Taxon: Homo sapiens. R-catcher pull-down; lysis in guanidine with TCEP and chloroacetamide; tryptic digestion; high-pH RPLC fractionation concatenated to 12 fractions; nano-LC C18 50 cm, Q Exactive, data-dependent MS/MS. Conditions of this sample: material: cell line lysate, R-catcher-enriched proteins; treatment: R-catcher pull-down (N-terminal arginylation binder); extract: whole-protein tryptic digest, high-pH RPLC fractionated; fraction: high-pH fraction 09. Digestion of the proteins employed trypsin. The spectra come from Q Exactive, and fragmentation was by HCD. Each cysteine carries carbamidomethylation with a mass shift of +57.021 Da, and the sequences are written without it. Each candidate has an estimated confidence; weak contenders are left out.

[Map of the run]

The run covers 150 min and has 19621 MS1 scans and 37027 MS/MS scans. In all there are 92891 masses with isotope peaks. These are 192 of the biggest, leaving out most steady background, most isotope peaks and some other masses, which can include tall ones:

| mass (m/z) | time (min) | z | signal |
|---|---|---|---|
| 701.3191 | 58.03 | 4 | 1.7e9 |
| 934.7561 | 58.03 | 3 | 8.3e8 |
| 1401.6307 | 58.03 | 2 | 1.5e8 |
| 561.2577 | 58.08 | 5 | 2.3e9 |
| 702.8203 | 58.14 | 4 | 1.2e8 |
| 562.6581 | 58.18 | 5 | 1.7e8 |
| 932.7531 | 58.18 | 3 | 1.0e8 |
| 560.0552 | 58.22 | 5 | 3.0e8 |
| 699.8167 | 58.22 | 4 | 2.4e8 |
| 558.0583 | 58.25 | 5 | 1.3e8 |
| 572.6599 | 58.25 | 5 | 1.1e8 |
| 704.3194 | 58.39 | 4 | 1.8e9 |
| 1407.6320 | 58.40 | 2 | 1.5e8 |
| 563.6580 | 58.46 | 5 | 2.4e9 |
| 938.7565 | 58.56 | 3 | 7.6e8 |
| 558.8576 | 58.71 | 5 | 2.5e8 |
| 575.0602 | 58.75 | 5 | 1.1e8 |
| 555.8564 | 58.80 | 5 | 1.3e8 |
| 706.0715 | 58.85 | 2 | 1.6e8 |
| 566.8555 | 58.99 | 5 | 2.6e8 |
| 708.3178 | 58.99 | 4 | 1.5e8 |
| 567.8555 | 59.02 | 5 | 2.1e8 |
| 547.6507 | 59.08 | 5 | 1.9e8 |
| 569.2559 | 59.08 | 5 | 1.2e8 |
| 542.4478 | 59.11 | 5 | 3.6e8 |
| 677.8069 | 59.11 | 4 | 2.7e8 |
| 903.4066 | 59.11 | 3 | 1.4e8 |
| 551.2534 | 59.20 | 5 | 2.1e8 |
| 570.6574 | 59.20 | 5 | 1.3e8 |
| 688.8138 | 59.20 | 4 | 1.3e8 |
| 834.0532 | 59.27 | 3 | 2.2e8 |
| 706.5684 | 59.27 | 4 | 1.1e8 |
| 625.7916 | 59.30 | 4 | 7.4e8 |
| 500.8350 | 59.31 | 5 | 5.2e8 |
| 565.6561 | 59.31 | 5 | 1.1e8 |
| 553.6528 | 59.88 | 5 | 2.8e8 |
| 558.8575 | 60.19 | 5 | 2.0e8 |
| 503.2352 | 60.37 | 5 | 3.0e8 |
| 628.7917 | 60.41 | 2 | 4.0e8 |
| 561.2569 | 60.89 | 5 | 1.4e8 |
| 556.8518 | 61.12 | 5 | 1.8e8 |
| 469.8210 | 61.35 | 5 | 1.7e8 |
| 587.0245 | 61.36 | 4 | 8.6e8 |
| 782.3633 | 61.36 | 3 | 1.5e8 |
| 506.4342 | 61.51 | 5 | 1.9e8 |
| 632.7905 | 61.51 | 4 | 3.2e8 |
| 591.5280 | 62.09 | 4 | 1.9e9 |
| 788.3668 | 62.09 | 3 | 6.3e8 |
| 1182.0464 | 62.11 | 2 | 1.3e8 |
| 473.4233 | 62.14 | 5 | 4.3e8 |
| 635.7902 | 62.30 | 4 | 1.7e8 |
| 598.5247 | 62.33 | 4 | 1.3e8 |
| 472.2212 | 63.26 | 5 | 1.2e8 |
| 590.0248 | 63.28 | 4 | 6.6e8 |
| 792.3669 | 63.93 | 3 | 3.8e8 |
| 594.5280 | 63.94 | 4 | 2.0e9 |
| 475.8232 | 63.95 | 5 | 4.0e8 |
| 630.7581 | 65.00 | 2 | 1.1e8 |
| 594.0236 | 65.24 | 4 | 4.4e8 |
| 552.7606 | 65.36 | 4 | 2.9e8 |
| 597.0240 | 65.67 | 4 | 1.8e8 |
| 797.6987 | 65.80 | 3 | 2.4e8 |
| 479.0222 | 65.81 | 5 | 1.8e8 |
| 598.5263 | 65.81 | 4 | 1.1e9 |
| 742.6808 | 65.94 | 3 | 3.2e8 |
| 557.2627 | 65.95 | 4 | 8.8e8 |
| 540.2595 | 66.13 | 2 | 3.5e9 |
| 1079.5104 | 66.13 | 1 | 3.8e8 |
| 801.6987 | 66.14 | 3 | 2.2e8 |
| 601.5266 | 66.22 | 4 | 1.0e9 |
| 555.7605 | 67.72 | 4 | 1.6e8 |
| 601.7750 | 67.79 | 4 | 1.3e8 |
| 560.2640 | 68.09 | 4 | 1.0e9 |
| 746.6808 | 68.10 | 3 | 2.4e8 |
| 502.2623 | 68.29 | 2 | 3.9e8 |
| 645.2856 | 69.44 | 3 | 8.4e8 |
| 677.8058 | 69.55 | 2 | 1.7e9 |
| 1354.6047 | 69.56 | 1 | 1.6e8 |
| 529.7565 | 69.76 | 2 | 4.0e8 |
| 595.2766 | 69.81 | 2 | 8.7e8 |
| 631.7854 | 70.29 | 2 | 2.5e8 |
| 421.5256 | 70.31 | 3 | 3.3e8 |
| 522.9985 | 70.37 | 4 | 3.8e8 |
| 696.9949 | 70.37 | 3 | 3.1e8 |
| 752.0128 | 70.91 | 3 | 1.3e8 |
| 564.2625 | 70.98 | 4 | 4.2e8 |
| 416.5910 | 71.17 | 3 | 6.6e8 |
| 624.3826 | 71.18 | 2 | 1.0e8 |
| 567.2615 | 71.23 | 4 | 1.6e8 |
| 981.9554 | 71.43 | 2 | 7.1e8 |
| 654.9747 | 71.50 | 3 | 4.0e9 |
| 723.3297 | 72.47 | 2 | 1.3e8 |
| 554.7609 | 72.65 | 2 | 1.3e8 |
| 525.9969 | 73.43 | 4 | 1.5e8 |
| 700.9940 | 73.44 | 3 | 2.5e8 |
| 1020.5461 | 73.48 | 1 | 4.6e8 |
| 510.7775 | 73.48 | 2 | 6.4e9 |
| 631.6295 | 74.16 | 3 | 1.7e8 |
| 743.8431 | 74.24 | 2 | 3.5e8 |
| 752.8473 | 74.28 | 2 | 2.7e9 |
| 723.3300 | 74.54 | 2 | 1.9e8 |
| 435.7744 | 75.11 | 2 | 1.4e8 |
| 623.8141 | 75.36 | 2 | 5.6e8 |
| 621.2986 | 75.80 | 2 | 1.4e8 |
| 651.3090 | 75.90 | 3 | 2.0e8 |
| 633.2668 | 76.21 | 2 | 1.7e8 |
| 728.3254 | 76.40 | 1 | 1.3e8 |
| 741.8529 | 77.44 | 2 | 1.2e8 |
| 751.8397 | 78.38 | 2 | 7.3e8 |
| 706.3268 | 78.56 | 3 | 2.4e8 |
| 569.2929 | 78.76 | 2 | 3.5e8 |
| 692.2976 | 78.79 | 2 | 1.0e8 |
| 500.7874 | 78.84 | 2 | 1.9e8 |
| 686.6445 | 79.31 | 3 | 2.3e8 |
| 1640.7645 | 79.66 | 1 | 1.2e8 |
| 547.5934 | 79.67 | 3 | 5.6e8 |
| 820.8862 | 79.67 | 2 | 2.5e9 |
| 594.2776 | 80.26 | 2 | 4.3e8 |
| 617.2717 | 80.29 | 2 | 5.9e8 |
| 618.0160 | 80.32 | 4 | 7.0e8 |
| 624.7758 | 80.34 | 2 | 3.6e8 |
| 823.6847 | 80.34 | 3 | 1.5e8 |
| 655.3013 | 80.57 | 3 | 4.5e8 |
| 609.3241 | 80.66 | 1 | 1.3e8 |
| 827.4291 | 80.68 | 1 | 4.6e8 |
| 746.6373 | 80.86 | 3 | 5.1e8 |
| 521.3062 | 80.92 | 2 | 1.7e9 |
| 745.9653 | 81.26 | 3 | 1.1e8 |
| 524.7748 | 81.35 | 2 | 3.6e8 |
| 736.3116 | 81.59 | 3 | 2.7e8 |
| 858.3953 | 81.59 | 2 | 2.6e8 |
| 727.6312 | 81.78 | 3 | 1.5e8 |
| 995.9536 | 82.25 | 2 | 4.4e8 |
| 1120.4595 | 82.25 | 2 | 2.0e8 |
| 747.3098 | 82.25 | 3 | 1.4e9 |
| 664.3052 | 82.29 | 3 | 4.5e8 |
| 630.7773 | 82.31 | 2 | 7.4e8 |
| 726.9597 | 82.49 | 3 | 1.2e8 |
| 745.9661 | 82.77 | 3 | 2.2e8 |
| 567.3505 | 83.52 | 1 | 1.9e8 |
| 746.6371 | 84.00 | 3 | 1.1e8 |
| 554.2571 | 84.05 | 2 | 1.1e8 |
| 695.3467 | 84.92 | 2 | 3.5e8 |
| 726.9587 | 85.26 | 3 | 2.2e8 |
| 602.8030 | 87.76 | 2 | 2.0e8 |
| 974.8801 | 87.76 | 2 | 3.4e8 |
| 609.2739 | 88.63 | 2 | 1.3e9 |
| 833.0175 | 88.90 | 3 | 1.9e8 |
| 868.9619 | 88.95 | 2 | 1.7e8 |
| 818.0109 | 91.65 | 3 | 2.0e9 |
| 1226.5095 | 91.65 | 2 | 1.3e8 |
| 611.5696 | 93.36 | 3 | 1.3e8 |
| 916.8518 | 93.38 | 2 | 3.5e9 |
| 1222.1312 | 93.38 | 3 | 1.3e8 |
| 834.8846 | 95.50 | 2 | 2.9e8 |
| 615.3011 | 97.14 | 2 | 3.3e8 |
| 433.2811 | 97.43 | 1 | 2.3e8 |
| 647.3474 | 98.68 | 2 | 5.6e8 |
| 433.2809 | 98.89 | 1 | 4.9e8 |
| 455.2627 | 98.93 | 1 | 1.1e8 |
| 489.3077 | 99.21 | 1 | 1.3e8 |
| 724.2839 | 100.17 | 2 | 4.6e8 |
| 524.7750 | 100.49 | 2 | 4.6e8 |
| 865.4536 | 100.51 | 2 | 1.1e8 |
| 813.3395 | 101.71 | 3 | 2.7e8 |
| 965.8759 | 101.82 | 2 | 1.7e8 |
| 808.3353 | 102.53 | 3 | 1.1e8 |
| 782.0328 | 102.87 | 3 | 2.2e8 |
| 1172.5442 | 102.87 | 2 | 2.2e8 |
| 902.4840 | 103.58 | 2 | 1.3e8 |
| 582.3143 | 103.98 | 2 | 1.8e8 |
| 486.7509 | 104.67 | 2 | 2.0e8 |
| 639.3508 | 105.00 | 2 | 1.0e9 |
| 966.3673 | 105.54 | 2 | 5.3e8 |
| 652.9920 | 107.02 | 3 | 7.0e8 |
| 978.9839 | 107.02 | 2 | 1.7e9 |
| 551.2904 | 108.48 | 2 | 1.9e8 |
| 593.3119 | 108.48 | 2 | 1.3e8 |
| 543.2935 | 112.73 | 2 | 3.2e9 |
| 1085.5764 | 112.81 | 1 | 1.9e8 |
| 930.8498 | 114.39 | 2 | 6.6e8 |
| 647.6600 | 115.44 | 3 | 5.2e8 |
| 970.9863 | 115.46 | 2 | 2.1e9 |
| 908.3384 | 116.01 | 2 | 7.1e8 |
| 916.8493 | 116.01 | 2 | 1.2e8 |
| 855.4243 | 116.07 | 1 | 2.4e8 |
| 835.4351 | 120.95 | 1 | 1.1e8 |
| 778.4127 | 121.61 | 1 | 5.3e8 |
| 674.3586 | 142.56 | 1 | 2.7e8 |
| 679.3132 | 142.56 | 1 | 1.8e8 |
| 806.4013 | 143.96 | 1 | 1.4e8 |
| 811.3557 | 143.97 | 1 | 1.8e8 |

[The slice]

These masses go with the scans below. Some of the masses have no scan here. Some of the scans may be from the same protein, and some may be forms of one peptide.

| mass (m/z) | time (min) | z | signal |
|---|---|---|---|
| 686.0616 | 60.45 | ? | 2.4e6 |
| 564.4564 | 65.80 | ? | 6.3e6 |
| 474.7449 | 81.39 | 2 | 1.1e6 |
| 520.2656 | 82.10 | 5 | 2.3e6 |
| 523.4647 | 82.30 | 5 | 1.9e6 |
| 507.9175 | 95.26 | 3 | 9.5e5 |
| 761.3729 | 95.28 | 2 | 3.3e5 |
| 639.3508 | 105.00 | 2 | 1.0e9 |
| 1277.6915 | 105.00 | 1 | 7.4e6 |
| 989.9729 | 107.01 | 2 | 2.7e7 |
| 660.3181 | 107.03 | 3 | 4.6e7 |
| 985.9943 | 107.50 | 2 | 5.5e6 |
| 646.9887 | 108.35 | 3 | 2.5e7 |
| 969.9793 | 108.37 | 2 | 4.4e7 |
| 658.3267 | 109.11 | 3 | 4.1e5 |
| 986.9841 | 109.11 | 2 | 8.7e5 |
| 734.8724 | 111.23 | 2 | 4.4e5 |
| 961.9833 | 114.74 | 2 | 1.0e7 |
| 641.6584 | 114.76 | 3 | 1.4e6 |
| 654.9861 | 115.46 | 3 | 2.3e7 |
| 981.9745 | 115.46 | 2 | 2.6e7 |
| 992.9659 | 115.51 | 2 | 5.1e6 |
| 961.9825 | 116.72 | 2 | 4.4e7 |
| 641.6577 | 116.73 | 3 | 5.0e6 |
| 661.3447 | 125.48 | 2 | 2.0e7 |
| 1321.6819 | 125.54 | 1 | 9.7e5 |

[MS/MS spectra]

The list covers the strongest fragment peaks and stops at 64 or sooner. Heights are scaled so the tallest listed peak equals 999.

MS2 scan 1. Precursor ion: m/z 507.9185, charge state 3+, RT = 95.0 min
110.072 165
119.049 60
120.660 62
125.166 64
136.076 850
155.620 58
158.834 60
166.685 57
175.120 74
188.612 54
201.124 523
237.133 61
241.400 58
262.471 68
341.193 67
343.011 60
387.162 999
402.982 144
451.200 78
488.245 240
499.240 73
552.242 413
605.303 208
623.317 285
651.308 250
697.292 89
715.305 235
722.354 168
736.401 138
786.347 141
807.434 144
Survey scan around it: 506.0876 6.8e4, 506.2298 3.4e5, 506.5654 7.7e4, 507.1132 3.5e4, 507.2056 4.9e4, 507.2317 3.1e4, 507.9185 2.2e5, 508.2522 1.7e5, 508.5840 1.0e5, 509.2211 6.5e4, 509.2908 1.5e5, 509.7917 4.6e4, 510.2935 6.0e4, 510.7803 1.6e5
Proposed peptide: DIVHSALAYTM(ox)ER (0.99)
Peak identities: 110.07 -> imm. H, 136.08 -> imm. Y, 175.12 -> y1, 201.12 -> a2, 237.13 -> VH internal, 451.20 -> y3, 488.25 -> y4-CH4SO, 552.24 -> y4, 605.30 -> b6-H2O, 623.32 -> b6, 651.31 -> y5-CH4SO, 697.29 -> y5-H2O, 715.31 -> y5, 722.35 -> y6-CH4SO, 736.40 -> b7, 786.35 -> y6, 807.43 -> b8

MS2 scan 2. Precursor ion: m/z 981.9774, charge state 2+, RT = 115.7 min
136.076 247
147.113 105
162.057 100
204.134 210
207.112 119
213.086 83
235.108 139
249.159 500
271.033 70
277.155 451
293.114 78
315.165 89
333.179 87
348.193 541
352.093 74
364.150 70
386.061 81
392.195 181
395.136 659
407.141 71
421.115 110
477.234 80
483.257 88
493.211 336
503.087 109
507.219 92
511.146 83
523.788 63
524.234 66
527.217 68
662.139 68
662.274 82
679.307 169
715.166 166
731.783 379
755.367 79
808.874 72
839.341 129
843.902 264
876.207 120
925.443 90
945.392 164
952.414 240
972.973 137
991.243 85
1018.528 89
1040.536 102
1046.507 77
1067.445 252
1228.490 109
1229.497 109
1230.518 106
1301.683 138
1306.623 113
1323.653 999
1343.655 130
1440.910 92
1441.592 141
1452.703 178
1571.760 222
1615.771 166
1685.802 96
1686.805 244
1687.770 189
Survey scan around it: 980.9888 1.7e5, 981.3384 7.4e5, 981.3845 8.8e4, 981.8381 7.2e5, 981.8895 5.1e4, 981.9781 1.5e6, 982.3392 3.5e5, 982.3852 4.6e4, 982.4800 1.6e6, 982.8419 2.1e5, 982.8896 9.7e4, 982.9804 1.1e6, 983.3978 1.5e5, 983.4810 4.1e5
Proposed peptide: LYAYEPADTALLLDNMK with a sodium ion in place of a proton (+21.982 Da); the site is not settled (0.90)
Peak identities: 136.08 -> imm. Y, 147.11 -> y1, 249.16 -> a2, 277.16 -> b2, 348.19 -> b3, 392.20 -> y3, 507.22 -> y4, 662.27 -> b5, 843.90 -> y15^2, 925.44 -> y16^2, 945.39 -> b8, 972.97 -> precursor-H2O^2, 1301.68 -> y12, 1343.66 -> b12, 1452.70 -> y13, 1571.76 -> b14, 1615.77 -> y14, 1685.80 -> b15, 1686.81 -> y15

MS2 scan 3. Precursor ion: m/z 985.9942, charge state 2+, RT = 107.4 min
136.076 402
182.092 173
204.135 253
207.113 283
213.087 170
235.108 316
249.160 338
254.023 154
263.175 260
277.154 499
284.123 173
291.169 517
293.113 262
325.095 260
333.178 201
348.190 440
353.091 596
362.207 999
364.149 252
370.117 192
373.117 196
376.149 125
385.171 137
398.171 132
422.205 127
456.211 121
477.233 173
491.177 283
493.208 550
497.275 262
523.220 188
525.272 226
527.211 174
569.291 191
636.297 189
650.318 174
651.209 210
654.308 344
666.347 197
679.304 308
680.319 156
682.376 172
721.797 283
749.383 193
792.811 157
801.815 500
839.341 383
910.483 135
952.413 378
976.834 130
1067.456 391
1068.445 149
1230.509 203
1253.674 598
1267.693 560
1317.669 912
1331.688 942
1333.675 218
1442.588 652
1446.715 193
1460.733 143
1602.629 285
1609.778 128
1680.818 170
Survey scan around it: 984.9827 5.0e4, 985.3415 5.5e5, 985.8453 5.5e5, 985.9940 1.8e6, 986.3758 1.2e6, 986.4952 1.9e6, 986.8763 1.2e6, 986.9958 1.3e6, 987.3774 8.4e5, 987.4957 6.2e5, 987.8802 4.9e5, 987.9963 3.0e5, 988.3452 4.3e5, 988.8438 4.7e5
Proposed peptide: no reliable match

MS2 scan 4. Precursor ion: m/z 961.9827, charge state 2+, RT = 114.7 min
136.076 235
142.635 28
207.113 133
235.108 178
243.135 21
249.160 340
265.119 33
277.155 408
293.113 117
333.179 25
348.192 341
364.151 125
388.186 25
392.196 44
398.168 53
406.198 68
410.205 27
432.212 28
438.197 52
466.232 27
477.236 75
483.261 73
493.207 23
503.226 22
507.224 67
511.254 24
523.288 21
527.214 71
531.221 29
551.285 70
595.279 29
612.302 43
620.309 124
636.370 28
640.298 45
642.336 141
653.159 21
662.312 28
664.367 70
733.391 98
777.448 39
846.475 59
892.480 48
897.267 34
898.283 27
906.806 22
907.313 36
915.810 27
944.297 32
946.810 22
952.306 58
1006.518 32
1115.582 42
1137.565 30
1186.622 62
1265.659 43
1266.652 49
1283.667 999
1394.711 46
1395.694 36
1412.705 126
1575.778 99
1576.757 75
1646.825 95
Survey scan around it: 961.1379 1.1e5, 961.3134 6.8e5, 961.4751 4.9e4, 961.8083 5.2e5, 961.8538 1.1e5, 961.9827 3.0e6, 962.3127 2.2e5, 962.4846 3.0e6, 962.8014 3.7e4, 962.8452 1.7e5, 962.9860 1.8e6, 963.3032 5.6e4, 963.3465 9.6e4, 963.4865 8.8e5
Relative to scan 2, this peptide measures about 39.99 Da lighter. Recurring here: that scan's b2, b3, y3 and y4. Moved by the same mass: that scan's y13 to 1412.71, y14 to 1575.78.
Proposed peptide: LYAYEPAD(-h2o)TALLLDNMK (0.85)
Peak identities: 136.08 -> imm. Y, 207.11 -> YA-CO internal, 235.11 -> YA internal, 249.16 -> a2, 265.12 -> YE-CO internal, 277.16 -> b2, 293.11 -> YE internal, 348.19 -> b3, 364.15 -> AYE internal, 392.20 -> y3, 398.17 -> YAY internal, 438.20 -> PAD(-h2o)TA internal, 483.26 -> a4, 507.22 -> y4, 511.25 -> b4, 527.21 -> YAYE internal, 551.29 -> PAD(-h2o)TAL internal, 612.30 -> a5, 620.31 -> y5, 640.30 -> b5, 642.34 -> y12^2, 733.39 -> y6, 846.48 -> y7, 1115.58 -> y10, 1186.62 -> y11, 1265.66 -> y12-H2O, 1266.65 -> y12-H2O+i, 1283.67 -> y12, 1394.71 -> y13-H2O, 1395.69 -> y13-NH3, 1412.71 -> y13, 1575.78 -> y14

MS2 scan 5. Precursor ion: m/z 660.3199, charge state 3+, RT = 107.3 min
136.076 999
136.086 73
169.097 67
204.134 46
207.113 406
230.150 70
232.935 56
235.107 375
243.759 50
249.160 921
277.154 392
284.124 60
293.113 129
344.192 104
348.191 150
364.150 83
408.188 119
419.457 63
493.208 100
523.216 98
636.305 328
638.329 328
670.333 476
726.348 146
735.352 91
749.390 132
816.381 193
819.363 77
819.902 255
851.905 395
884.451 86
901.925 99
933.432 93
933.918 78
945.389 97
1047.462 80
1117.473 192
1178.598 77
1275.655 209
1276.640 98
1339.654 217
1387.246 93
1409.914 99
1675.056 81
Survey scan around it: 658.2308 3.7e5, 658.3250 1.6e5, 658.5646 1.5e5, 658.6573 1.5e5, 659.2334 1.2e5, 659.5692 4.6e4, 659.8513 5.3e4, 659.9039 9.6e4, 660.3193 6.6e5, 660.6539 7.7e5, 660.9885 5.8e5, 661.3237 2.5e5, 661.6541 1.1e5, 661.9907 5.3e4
Compared with scan 2, this peptide measures about 16.00 Da heavier. Shared peaks include scan 2's b2, b3 and b8. Moved by the same mass, divided by the ion's charge: that scan's y3 to 408.19, y4 to 523.22, y15^2 to 851.91, y16^2 to 933.43.
Proposed peptide: LYAYEPADTALLLDNM(ox)K with a sodium ion in place of a proton (+21.982 Da); the site is not settled (0.90)
Peak identities: 136.08 -> imm. Y, 169.10 -> PA internal, 207.11 -> YA-CO internal, 230.15 -> y2-CH4SO, 235.11 -> YA internal, 249.16 -> a2, 277.15 -> b2, 293.11 -> YE internal, 344.19 -> y3-CH4SO, 348.19 -> b3, 364.15 -> AYE internal, 408.19 -> y3, 523.22 -> y4, 636.31 -> y5, 638.33 -> y12-CH4SO^2, 670.33 -> y12^2, 726.35 -> y13-NH3^2, 749.39 -> y6, 816.38 -> y14^2, 819.90 -> y15-CH4SO^2, 851.91 -> y15^2, 933.43 -> y16^2, 945.39 -> b8, 1117.47 -> b10, 1178.60 -> y11-CH4SO, 1275.66 -> y12-CH4SO, 1339.65 -> y12

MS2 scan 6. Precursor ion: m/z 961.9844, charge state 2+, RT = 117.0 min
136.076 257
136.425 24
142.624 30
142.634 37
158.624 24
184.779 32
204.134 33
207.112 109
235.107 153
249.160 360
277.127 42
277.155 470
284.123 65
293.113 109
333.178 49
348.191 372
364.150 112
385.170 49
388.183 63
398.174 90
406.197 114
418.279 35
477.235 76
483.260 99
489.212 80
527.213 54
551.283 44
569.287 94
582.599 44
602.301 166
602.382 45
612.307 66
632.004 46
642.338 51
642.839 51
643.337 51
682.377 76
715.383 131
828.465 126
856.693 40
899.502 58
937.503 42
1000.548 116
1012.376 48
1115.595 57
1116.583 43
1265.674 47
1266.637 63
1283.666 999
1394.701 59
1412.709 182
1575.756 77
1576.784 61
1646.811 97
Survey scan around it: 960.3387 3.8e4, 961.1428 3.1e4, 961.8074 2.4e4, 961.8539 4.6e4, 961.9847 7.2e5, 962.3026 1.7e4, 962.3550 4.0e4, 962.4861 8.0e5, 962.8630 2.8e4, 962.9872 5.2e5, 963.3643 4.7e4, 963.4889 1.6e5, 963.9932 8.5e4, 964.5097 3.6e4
Same precursor as scan 4, but 2 min later. A modification may sit on another residue here, which would move the fragments between the two sites. Recurring here: that scan's b2, b3, y12, y12^2 and y13.
Proposed peptide: LYAYEPADTALLLD(-h2o)NMK (0.85)
Peak identities: 136.08 -> imm. Y, 207.11 -> YA-CO internal, 235.11 -> YA internal, 249.16 -> a2, 277.16 -> b2, 284.12 -> PAD internal, 293.11 -> YE internal, 348.19 -> b3, 364.15 -> AYE internal, 385.17 -> PADT internal, 398.17 -> YAY internal, 489.21 -> y4, 527.21 -> YAYE internal, 602.30 -> y5, 642.34 -> y12^2, 642.84 -> y12^2+i, 643.34 -> y12^2+2i, 715.38 -> y6, 828.47 -> y7, 899.50 -> y8, 1000.55 -> y9, 1266.64 -> y12-NH3, 1283.67 -> y12, 1394.70 -> y13-H2O, 1412.71 -> y13, 1646.81 -> y15

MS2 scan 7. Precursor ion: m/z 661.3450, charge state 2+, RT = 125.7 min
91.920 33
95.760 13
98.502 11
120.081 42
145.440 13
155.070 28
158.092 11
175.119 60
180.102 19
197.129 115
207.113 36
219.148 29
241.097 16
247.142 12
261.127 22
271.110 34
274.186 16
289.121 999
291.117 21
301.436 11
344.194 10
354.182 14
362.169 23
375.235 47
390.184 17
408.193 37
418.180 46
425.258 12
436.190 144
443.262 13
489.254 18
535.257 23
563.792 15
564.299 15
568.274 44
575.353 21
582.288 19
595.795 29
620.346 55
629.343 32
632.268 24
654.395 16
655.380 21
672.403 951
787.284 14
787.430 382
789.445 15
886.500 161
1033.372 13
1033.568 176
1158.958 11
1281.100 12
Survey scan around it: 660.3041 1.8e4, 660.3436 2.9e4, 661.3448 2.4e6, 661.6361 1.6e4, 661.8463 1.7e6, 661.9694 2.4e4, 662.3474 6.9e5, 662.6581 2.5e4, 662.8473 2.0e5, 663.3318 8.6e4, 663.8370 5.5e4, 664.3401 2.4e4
Proposed peptide: (fo)-IM(ox)FVDPSLTVR (0.85)
Peak identities: 120.08 -> imm. F, 158.09 -> y1-NH3, 175.12 -> y1, 219.15 -> FV-CO internal, 247.14 -> FV internal, 261.13 -> a2, 271.11 -> b2-H2O, 274.19 -> y2, 289.12 -> b2, 362.17 -> FVD internal, 375.24 -> y3, 408.19 -> a3, 418.18 -> b3-H2O, 436.19 -> b3, 535.26 -> b4, 575.35 -> y5, 582.29 -> y10-NH3^2, 629.34 -> precursor-CH4SO^2, 632.27 -> b5-H2O, 654.40 -> y6-H2O, 655.38 -> y6-NH3, 672.40 -> y6, 787.43 -> y7, 886.50 -> y8, 1033.57 -> y9

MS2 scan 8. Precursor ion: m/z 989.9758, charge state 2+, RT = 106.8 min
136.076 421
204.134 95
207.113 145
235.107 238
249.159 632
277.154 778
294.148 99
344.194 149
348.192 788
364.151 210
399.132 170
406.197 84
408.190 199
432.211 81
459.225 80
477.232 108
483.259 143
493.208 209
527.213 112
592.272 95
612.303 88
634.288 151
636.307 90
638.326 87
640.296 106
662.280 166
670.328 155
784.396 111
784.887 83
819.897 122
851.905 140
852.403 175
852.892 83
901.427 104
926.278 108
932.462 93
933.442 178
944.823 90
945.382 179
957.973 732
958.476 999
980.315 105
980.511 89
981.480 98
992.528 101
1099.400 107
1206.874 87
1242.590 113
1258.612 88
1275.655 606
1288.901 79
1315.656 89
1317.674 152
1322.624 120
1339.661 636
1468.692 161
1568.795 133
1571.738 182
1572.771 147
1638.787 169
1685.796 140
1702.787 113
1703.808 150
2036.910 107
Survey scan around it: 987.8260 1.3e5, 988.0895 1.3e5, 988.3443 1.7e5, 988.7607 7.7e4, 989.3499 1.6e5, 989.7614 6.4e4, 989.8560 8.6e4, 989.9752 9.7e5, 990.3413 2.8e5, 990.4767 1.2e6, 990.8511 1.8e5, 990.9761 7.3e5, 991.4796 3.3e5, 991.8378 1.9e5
Same neutral mass as scan 5, in a different charge state. Shared peaks include that scan's b3, b8, y3, y5, y12, y12^2, y15^2 and y16^2.
Proposed peptide: LYAYEPADTALLLDNM(ox)K with a sodium ion in place of a proton (+21.982 Da) (unlocalised) (0.90)
Peak identities: 136.08 -> imm. Y, 207.11 -> YA-CO internal, 235.11 -> YA internal, 249.16 -> a2, 277.15 -> b2, 294.15 -> y2, 344.19 -> y3-CH4SO, 348.19 -> b3, 364.15 -> AYE internal, 408.19 -> y3, 527.21 -> YAYE internal, 612.30 -> a5, 636.31 -> y5, 638.33 -> y12-CH4SO^2, 640.30 -> b5, 670.33 -> y12^2, 819.90 -> y15-CH4SO^2, 851.91 -> y15^2, 852.40 -> y15^2+i, 901.43 -> y16-CH4SO^2, 933.44 -> y16^2, 945.38 -> b8, 957.97 -> precursor-CH4SO^2, 958.48 -> precursor-CH4SO^2+i, 981.48 -> precursor-NH3^2, 1242.59 -> y11, 1275.66 -> y12-CH4SO, 1322.62 -> y12-NH3, 1339.66 -> y12, 1468.69 -> y13, 1571.74 -> b14, 1638.79 -> y15-CH4SO, 1685.80 -> b15, 1702.79 -> y15

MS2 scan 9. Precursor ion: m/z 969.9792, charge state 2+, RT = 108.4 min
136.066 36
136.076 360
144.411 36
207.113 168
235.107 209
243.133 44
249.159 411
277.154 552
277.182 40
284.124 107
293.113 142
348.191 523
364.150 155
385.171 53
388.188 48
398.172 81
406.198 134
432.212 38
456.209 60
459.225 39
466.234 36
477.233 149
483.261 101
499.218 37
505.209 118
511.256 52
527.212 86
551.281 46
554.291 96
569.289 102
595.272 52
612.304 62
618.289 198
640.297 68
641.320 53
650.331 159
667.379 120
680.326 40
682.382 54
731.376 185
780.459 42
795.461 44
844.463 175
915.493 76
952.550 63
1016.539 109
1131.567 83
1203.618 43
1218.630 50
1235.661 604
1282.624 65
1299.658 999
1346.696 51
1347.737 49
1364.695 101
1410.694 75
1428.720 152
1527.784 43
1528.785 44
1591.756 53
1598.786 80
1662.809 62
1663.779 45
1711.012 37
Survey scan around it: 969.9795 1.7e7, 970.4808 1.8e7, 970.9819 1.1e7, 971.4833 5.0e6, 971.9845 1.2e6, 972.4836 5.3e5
Compared with scan 6, the neutral mass is about 15.99 Da heavier. The peaks in common include scan 6's b2 and b3. Moved by the same mass: that scan's y4 to 505.21, y5 to 618.29, y6 to 731.38, y7 to 844.46, y8 to 915.49.
Proposed peptide: LYAYEPADTALLLD(-h2o)NM(ox)K (0.85)
Peak identities: 136.08 -> imm. Y, 207.11 -> YA-CO internal, 235.11 -> YA internal, 249.16 -> a2, 277.15 -> b2, 284.12 -> PAD internal, 293.11 -> YE internal, 348.19 -> b3, 364.15 -> AYE internal, 385.17 -> PADT internal, 398.17 -> YAY internal, 456.21 -> PADTA internal, 483.26 -> a4, 505.21 -> y4, 511.26 -> b4, 527.21 -> YAYE internal, 554.29 -> y5-CH4SO, 569.29 -> PADTAL internal, 612.30 -> a5, 618.29 -> y5, 640.30 -> b5, 641.32 -> y12-H2O^2, 650.33 -> y12^2, 667.38 -> y6-CH4SO, 731.38 -> y6, 780.46 -> y7-CH4SO, 844.46 -> y7, 915.49 -> y8, 952.55 -> y9-CH4SO, 1016.54 -> y9, 1131.57 -> y10, 1235.66 -> y12-CH4SO, 1282.62 -> y12-NH3, 1299.66 -> y12, 1364.70 -> y13-CH4SO, 1410.69 -> y13-H2O, 1428.72 -> y13, 1591.76 -> y14, 1662.81 -> y15

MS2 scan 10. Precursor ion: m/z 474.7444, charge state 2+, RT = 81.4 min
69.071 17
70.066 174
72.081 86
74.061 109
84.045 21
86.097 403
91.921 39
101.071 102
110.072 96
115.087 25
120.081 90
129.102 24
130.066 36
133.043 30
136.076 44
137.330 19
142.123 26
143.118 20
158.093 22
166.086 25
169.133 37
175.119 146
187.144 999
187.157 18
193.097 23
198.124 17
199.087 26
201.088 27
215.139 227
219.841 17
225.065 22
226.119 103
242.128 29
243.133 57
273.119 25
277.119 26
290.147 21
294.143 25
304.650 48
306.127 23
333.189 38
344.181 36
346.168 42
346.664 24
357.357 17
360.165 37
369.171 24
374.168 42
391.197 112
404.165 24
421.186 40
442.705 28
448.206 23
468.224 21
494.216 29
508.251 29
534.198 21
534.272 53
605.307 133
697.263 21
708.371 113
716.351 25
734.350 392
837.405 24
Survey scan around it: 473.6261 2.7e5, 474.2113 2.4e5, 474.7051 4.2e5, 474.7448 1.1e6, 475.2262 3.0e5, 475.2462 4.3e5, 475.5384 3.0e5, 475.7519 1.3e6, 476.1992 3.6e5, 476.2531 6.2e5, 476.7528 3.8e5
Proposed peptide: TIEALMDR (0.99)
Peak identities: 74.06 -> a1, 84.05 -> imm. E-H2O, 86.10 -> imm. L/I, 158.09 -> y1-NH3, 175.12 -> y1, 187.14 -> a2, 201.09 -> EA internal, 215.14 -> b2, 243.13 -> IE internal, 273.12 -> y2-NH3, 290.15 -> y2, 344.18 -> b3, 421.19 -> y3, 534.27 -> y4, 605.31 -> y5, 734.35 -> y6

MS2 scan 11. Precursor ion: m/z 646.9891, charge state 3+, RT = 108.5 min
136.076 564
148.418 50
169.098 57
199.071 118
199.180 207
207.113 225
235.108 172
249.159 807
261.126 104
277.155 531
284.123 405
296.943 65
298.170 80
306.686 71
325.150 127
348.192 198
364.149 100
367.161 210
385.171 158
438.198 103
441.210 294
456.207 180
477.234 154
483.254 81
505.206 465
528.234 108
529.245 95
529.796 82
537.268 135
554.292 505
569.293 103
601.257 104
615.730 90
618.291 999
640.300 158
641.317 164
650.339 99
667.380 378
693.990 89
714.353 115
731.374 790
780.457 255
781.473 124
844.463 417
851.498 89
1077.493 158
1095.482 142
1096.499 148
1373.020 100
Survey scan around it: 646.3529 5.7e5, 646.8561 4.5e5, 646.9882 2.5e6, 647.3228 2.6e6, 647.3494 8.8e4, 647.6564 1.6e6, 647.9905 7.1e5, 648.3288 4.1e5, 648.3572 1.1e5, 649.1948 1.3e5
Proposed peptide: LYAYEPADTALLLD(-h2o)NM(ox)K (0.40)
Peak identities: 136.08 -> imm. Y, 169.10 -> PA internal, 207.11 -> YA-CO internal, 235.11 -> YA internal, 249.16 -> a2, 277.16 -> b2, 284.12 -> PAD internal, 325.15 -> LD(-h2o)N internal, 348.19 -> b3, 364.15 -> AYE internal, 385.17 -> PADT internal, 441.21 -> y4-CH4SO, 456.21 -> PADTA internal, 505.21 -> y4, 554.29 -> y5-CH4SO, 569.29 -> PADTAL internal, 601.26 -> y5-NH3, 618.29 -> y5, 640.30 -> b5, 641.32 -> precursor-NH3^3, 650.34 -> y12^2, 667.38 -> y6-CH4SO, 714.35 -> y6-NH3, 731.37 -> y6, 780.46 -> y7-CH4SO, 844.46 -> y7, 851.50 -> y8-CH4SO, 1077.49 -> b10-H2O, 1095.48 -> b10

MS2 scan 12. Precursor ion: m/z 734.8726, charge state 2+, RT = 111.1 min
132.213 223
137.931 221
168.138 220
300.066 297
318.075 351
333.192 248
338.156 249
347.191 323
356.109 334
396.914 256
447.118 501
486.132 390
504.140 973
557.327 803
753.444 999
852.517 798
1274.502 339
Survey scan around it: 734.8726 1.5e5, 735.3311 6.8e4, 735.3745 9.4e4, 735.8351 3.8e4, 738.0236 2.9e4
Proposed peptide: (fo)-ECEGIVPVPLAEK (0.90)
Peak identities: 300.07 -> b2-H2O, 318.08 -> b2, 347.19 -> y3, 447.12 -> b3, 486.13 -> b4-H2O, 504.14 -> b4, 557.33 -> y5, 753.44 -> y7, 852.52 -> y8

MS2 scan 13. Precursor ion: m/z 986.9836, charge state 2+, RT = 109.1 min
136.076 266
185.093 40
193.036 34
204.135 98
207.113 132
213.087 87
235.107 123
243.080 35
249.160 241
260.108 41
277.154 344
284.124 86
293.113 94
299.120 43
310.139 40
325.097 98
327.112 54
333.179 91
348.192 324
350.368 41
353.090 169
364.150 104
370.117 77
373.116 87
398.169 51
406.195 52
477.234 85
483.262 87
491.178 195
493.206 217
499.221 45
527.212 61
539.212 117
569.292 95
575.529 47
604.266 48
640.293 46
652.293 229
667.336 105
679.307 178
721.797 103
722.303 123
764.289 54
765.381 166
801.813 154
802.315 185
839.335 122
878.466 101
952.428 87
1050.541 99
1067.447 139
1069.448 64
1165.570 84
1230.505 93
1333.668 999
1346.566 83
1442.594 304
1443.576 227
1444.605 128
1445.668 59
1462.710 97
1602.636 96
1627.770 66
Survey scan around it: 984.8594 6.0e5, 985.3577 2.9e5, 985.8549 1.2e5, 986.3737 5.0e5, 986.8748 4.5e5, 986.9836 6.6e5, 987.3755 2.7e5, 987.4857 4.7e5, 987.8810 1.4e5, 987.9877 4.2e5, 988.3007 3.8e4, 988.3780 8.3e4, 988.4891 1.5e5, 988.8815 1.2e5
Against scan 2, this peptide measures about 10.01 Da heavier. The peaks in common include scan 2's b2 and b3. Moved by the same mass: scan 2's y13 to 1462.71.
Proposed peptide: LYAYEPADTALLLDNM(diox)K (0.90)
Peak identities: 136.08 -> imm. Y, 207.11 -> YA-CO internal, 235.11 -> YA internal, 249.16 -> a2, 277.15 -> b2, 284.12 -> PAD internal, 293.11 -> y2-NH3, 310.14 -> y2, 348.19 -> b3, 364.15 -> AYE internal, 398.17 -> YAY internal, 527.21 -> YAYE internal, 539.21 -> y4, 569.29 -> PADTAL internal, 640.29 -> b5, 652.29 -> y5, 667.34 -> y12^2, 765.38 -> y6, 878.47 -> y7, 1050.54 -> y9, 1165.57 -> y10, 1333.67 -> y12, 1445.67 -> y13-NH3, 1462.71 -> y13

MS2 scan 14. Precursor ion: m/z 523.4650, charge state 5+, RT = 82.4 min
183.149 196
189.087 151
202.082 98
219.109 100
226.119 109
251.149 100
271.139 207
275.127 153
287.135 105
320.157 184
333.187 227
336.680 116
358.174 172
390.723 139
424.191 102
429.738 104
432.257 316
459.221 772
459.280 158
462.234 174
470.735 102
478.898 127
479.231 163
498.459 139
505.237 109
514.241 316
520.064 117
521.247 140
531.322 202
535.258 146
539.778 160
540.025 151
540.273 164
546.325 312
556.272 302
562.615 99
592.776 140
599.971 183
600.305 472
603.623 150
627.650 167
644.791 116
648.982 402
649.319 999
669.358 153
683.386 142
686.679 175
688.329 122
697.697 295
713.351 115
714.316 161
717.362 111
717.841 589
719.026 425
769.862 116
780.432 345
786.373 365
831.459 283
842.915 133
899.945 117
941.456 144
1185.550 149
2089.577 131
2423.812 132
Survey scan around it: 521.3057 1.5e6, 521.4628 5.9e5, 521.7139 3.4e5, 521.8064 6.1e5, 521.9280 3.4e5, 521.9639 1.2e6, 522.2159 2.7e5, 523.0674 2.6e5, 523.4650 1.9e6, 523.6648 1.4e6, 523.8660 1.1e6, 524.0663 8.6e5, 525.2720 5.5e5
Proposed peptide: (fo)-TSNKPLM(ox)IIHHLDECPHSQALK (0.45) / TSNK(fo)PLM(ox)IIHHLDECPHSQALK (0.25) / TS(fo)NKPLM(ox)IIHHLDECPHSQALK (0.10) / T(fo)SNKPLM(ox)IIHHLDECPHSQALK (0.10)
The doubt is over which residue is modified.
Peak identities, assuming the first: 189.09 -> a2, 202.08 -> SN internal, 251.15 -> IH internal, 275.13 -> HH internal, 287.14 -> SQA internal, 333.19 -> y6-H2O^2, 390.72 -> y7^2, 424.19 -> HSQA internal, 459.22 -> b4, 470.74 -> y8^2, 478.90 -> y12^3, 479.23 -> y12^3+i, 520.06 -> precursor-NH3^5, 521.25 -> PHSQA internal, 535.26 -> y9^2, 546.33 -> y5, 556.27 -> b5, 592.78 -> y10^2, 599.97 -> y15^3, 648.98 -> y16^3, 649.32 -> y11^2, 669.36 -> b6, 683.39 -> y6, 686.68 -> y17^3, 717.84 -> y12^2, 719.03 -> y18^3, 780.43 -> y7, 786.37 -> y13^2, 842.92 -> y14^2

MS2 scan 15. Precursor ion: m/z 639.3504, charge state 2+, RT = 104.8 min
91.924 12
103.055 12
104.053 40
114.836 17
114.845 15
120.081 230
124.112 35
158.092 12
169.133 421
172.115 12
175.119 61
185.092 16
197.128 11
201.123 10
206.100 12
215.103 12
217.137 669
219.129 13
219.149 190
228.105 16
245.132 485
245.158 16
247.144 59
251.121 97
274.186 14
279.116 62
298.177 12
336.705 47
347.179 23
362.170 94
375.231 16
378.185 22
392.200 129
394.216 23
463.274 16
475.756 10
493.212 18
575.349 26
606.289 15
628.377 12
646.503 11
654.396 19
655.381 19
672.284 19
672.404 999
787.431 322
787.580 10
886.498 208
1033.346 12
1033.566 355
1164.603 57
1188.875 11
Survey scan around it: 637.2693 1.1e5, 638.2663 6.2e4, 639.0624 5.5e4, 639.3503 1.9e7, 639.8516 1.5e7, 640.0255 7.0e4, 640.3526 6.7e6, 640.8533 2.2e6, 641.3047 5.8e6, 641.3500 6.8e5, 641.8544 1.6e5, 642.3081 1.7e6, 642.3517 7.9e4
Compared with scan 7, this peptide measures about 43.99 Da lighter. Recurring here: that scan's y1, y2, y3, y5, y6, y7, y8 and y9. Shifted by that mass: scan 7's b2 to 245.13, b3 to 392.20.
Proposed peptide: IMFVDPSLTVR (0.99)
Peak identities: 104.05 -> imm. M, 120.08 -> imm. F, 158.09 -> y1-NH3, 175.12 -> y1, 185.09 -> PS internal, 201.12 -> SL internal, 215.10 -> VD internal, 217.14 -> a2, 219.15 -> FV-CO internal, 245.13 -> b2, 247.14 -> FV internal, 251.12 -> MF-CO internal, 274.19 -> y2, 279.12 -> MF internal, 298.18 -> PSL internal, 336.71 -> y6^2, 362.17 -> FVD internal, 375.23 -> y3, 378.19 -> MFV internal, 392.20 -> b3, 394.22 -> y7^2, 493.21 -> MFVD internal, 575.35 -> y5, 606.29 -> b5, 654.40 -> y6-H2O, 655.38 -> y6-NH3, 672.40 -> y6, 787.43 -> y7, 886.50 -> y8, 1033.57 -> y9, 1164.60 -> y10

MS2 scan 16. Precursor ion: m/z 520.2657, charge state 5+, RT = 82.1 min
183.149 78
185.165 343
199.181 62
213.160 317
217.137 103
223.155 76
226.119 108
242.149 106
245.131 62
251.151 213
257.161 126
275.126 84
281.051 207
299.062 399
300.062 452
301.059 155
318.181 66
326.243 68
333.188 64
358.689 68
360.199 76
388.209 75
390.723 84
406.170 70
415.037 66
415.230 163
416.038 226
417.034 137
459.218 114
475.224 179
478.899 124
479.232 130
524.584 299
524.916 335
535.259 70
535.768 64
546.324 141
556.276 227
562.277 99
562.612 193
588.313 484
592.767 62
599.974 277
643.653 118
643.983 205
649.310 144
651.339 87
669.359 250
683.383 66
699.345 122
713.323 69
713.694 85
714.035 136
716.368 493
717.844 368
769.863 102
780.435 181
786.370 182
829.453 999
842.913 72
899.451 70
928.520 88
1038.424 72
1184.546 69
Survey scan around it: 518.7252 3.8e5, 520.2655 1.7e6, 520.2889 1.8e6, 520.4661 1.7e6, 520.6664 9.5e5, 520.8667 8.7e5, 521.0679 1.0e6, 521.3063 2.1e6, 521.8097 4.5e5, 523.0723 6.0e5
Proposed peptide: (fo)-TSNKPLMIIHHLDECPHSQALK (0.45) / TS(fo)NKPLMIIHHLDECPHSQALK (0.15) / TSNK(fo)PLMIIHHLDECPHSQALK (0.15) / T(fo)SNKPLMIIHHLDECPHSQALK (0.15)
The doubt is over which residue is modified.
Peak identities, assuming the first: 333.19 -> y6-H2O^2, 388.21 -> IHH internal, 390.72 -> y7^2, 459.22 -> b4, 478.90 -> y12^3, 479.23 -> y12^3+i, 524.58 -> y13^3, 524.92 -> y13^3+i, 535.26 -> y9^2, 546.32 -> y5, 556.28 -> b5, 562.28 -> y14^3, 562.61 -> y14^3+i, 592.77 -> y10^2, 599.97 -> y15^3, 643.65 -> y16^3, 643.98 -> y16^3+i, 649.31 -> y11^2, 651.34 -> b6-H2O, 669.36 -> b6, 683.38 -> y6, 713.69 -> y18^3, 714.04 -> y18^3+i, 717.84 -> y12^2, 780.44 -> y7, 786.37 -> y13^2, 842.91 -> y14^2, 899.45 -> y15^2, 1184.55 -> y10

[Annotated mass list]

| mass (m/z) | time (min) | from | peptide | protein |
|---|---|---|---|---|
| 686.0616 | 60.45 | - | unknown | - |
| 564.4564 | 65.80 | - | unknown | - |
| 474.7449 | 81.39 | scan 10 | TIEALMDR | MRPS6 |
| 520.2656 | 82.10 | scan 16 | (fo)-TSNKPLMIIHHLDECPHSQALK (site uncertain) | AGR2 |
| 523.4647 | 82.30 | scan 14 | (fo)-TSNKPLM(ox)IIHHLDECPHSQALK (site uncertain) | AGR2 |
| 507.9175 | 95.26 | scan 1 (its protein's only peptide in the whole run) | DIVHSALAYTM(ox)ER | GLUD2 (rests on one peptide) |
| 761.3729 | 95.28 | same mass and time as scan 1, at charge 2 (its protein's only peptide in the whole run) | DIVHSALAYTM(ox)ER | GLUD2 (rests on one peptide) |
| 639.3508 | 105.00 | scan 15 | IMFVDPSLTVR | AGR2 (or a close relative) |
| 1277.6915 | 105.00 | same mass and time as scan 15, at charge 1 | IMFVDPSLTVR | AGR2 (or a close relative) |
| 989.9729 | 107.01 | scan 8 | LYAYEPADTALLLDNM(ox)K with a sodium ion in place of a proton (+21.982 Da); the site is not settled | AGR2 |
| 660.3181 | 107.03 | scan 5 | LYAYEPADTALLLDNM(ox)K + a sodium ion in place of a proton (+21.982 Da) (site open) | AGR2 |
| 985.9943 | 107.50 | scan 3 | unknown | - |
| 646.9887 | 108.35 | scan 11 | LYAYEPADTALLLD(-h2o)NM(ox)K (only a guess) | AGR2, if the peptide is right |
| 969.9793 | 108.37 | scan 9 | LYAYEPADTALLLD(-h2o)NM(ox)K | AGR2 |
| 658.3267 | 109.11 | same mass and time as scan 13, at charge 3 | LYAYEPADTALLLDNM(diox)K | AGR2 |
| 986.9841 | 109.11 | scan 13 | LYAYEPADTALLLDNM(diox)K | AGR2 |
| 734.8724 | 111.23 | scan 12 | (fo)-ECEGIVPVPLAEK | MRPS6 |
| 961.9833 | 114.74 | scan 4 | LYAYEPAD(-h2o)TALLLDNMK | AGR2 |
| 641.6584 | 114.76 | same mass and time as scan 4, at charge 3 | LYAYEPAD(-h2o)TALLLDNMK | AGR2 |
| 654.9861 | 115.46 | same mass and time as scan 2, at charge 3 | LYAYEPADTALLLDNMK, carrying a sodium ion in place of a proton (+21.982 Da) at an undetermined site | AGR2 |
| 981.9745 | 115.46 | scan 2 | LYAYEPADTALLLDNMK with a sodium ion in place of a proton (+21.982 Da) (unlocalised) | AGR2 |
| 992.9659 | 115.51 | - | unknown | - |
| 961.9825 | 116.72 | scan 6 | LYAYEPADTALLLD(-h2o)NMK | AGR2 |
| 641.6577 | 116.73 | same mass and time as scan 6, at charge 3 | LYAYEPADTALLLD(-h2o)NMK | AGR2 |
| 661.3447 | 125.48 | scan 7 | (fo)-IM(ox)FVDPSLTVR | AGR2 (or a close relative) |
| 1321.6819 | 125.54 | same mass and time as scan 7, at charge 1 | (fo)-IM(ox)FVDPSLTVR | AGR2 (or a close relative) |

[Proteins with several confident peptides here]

- Scans 2, 4, 5, 6, 7, 8, 9, 13, 14, 15 and 16: 3 peptides of Anterior gradient protein 2 homolog (AGR2, O95994). These scans cover residues 67-88, 128-138 and 149-165 of its 175 residues. 1 of the peptides could also come from a close relative. Scan 11 may belong here too.
- Scans 10 and 12: 2 peptides of Small ribosomal subunit protein bS6m (MRPS6, P82932). These scans cover residues 25-32 and 104-116 of its 125 residues.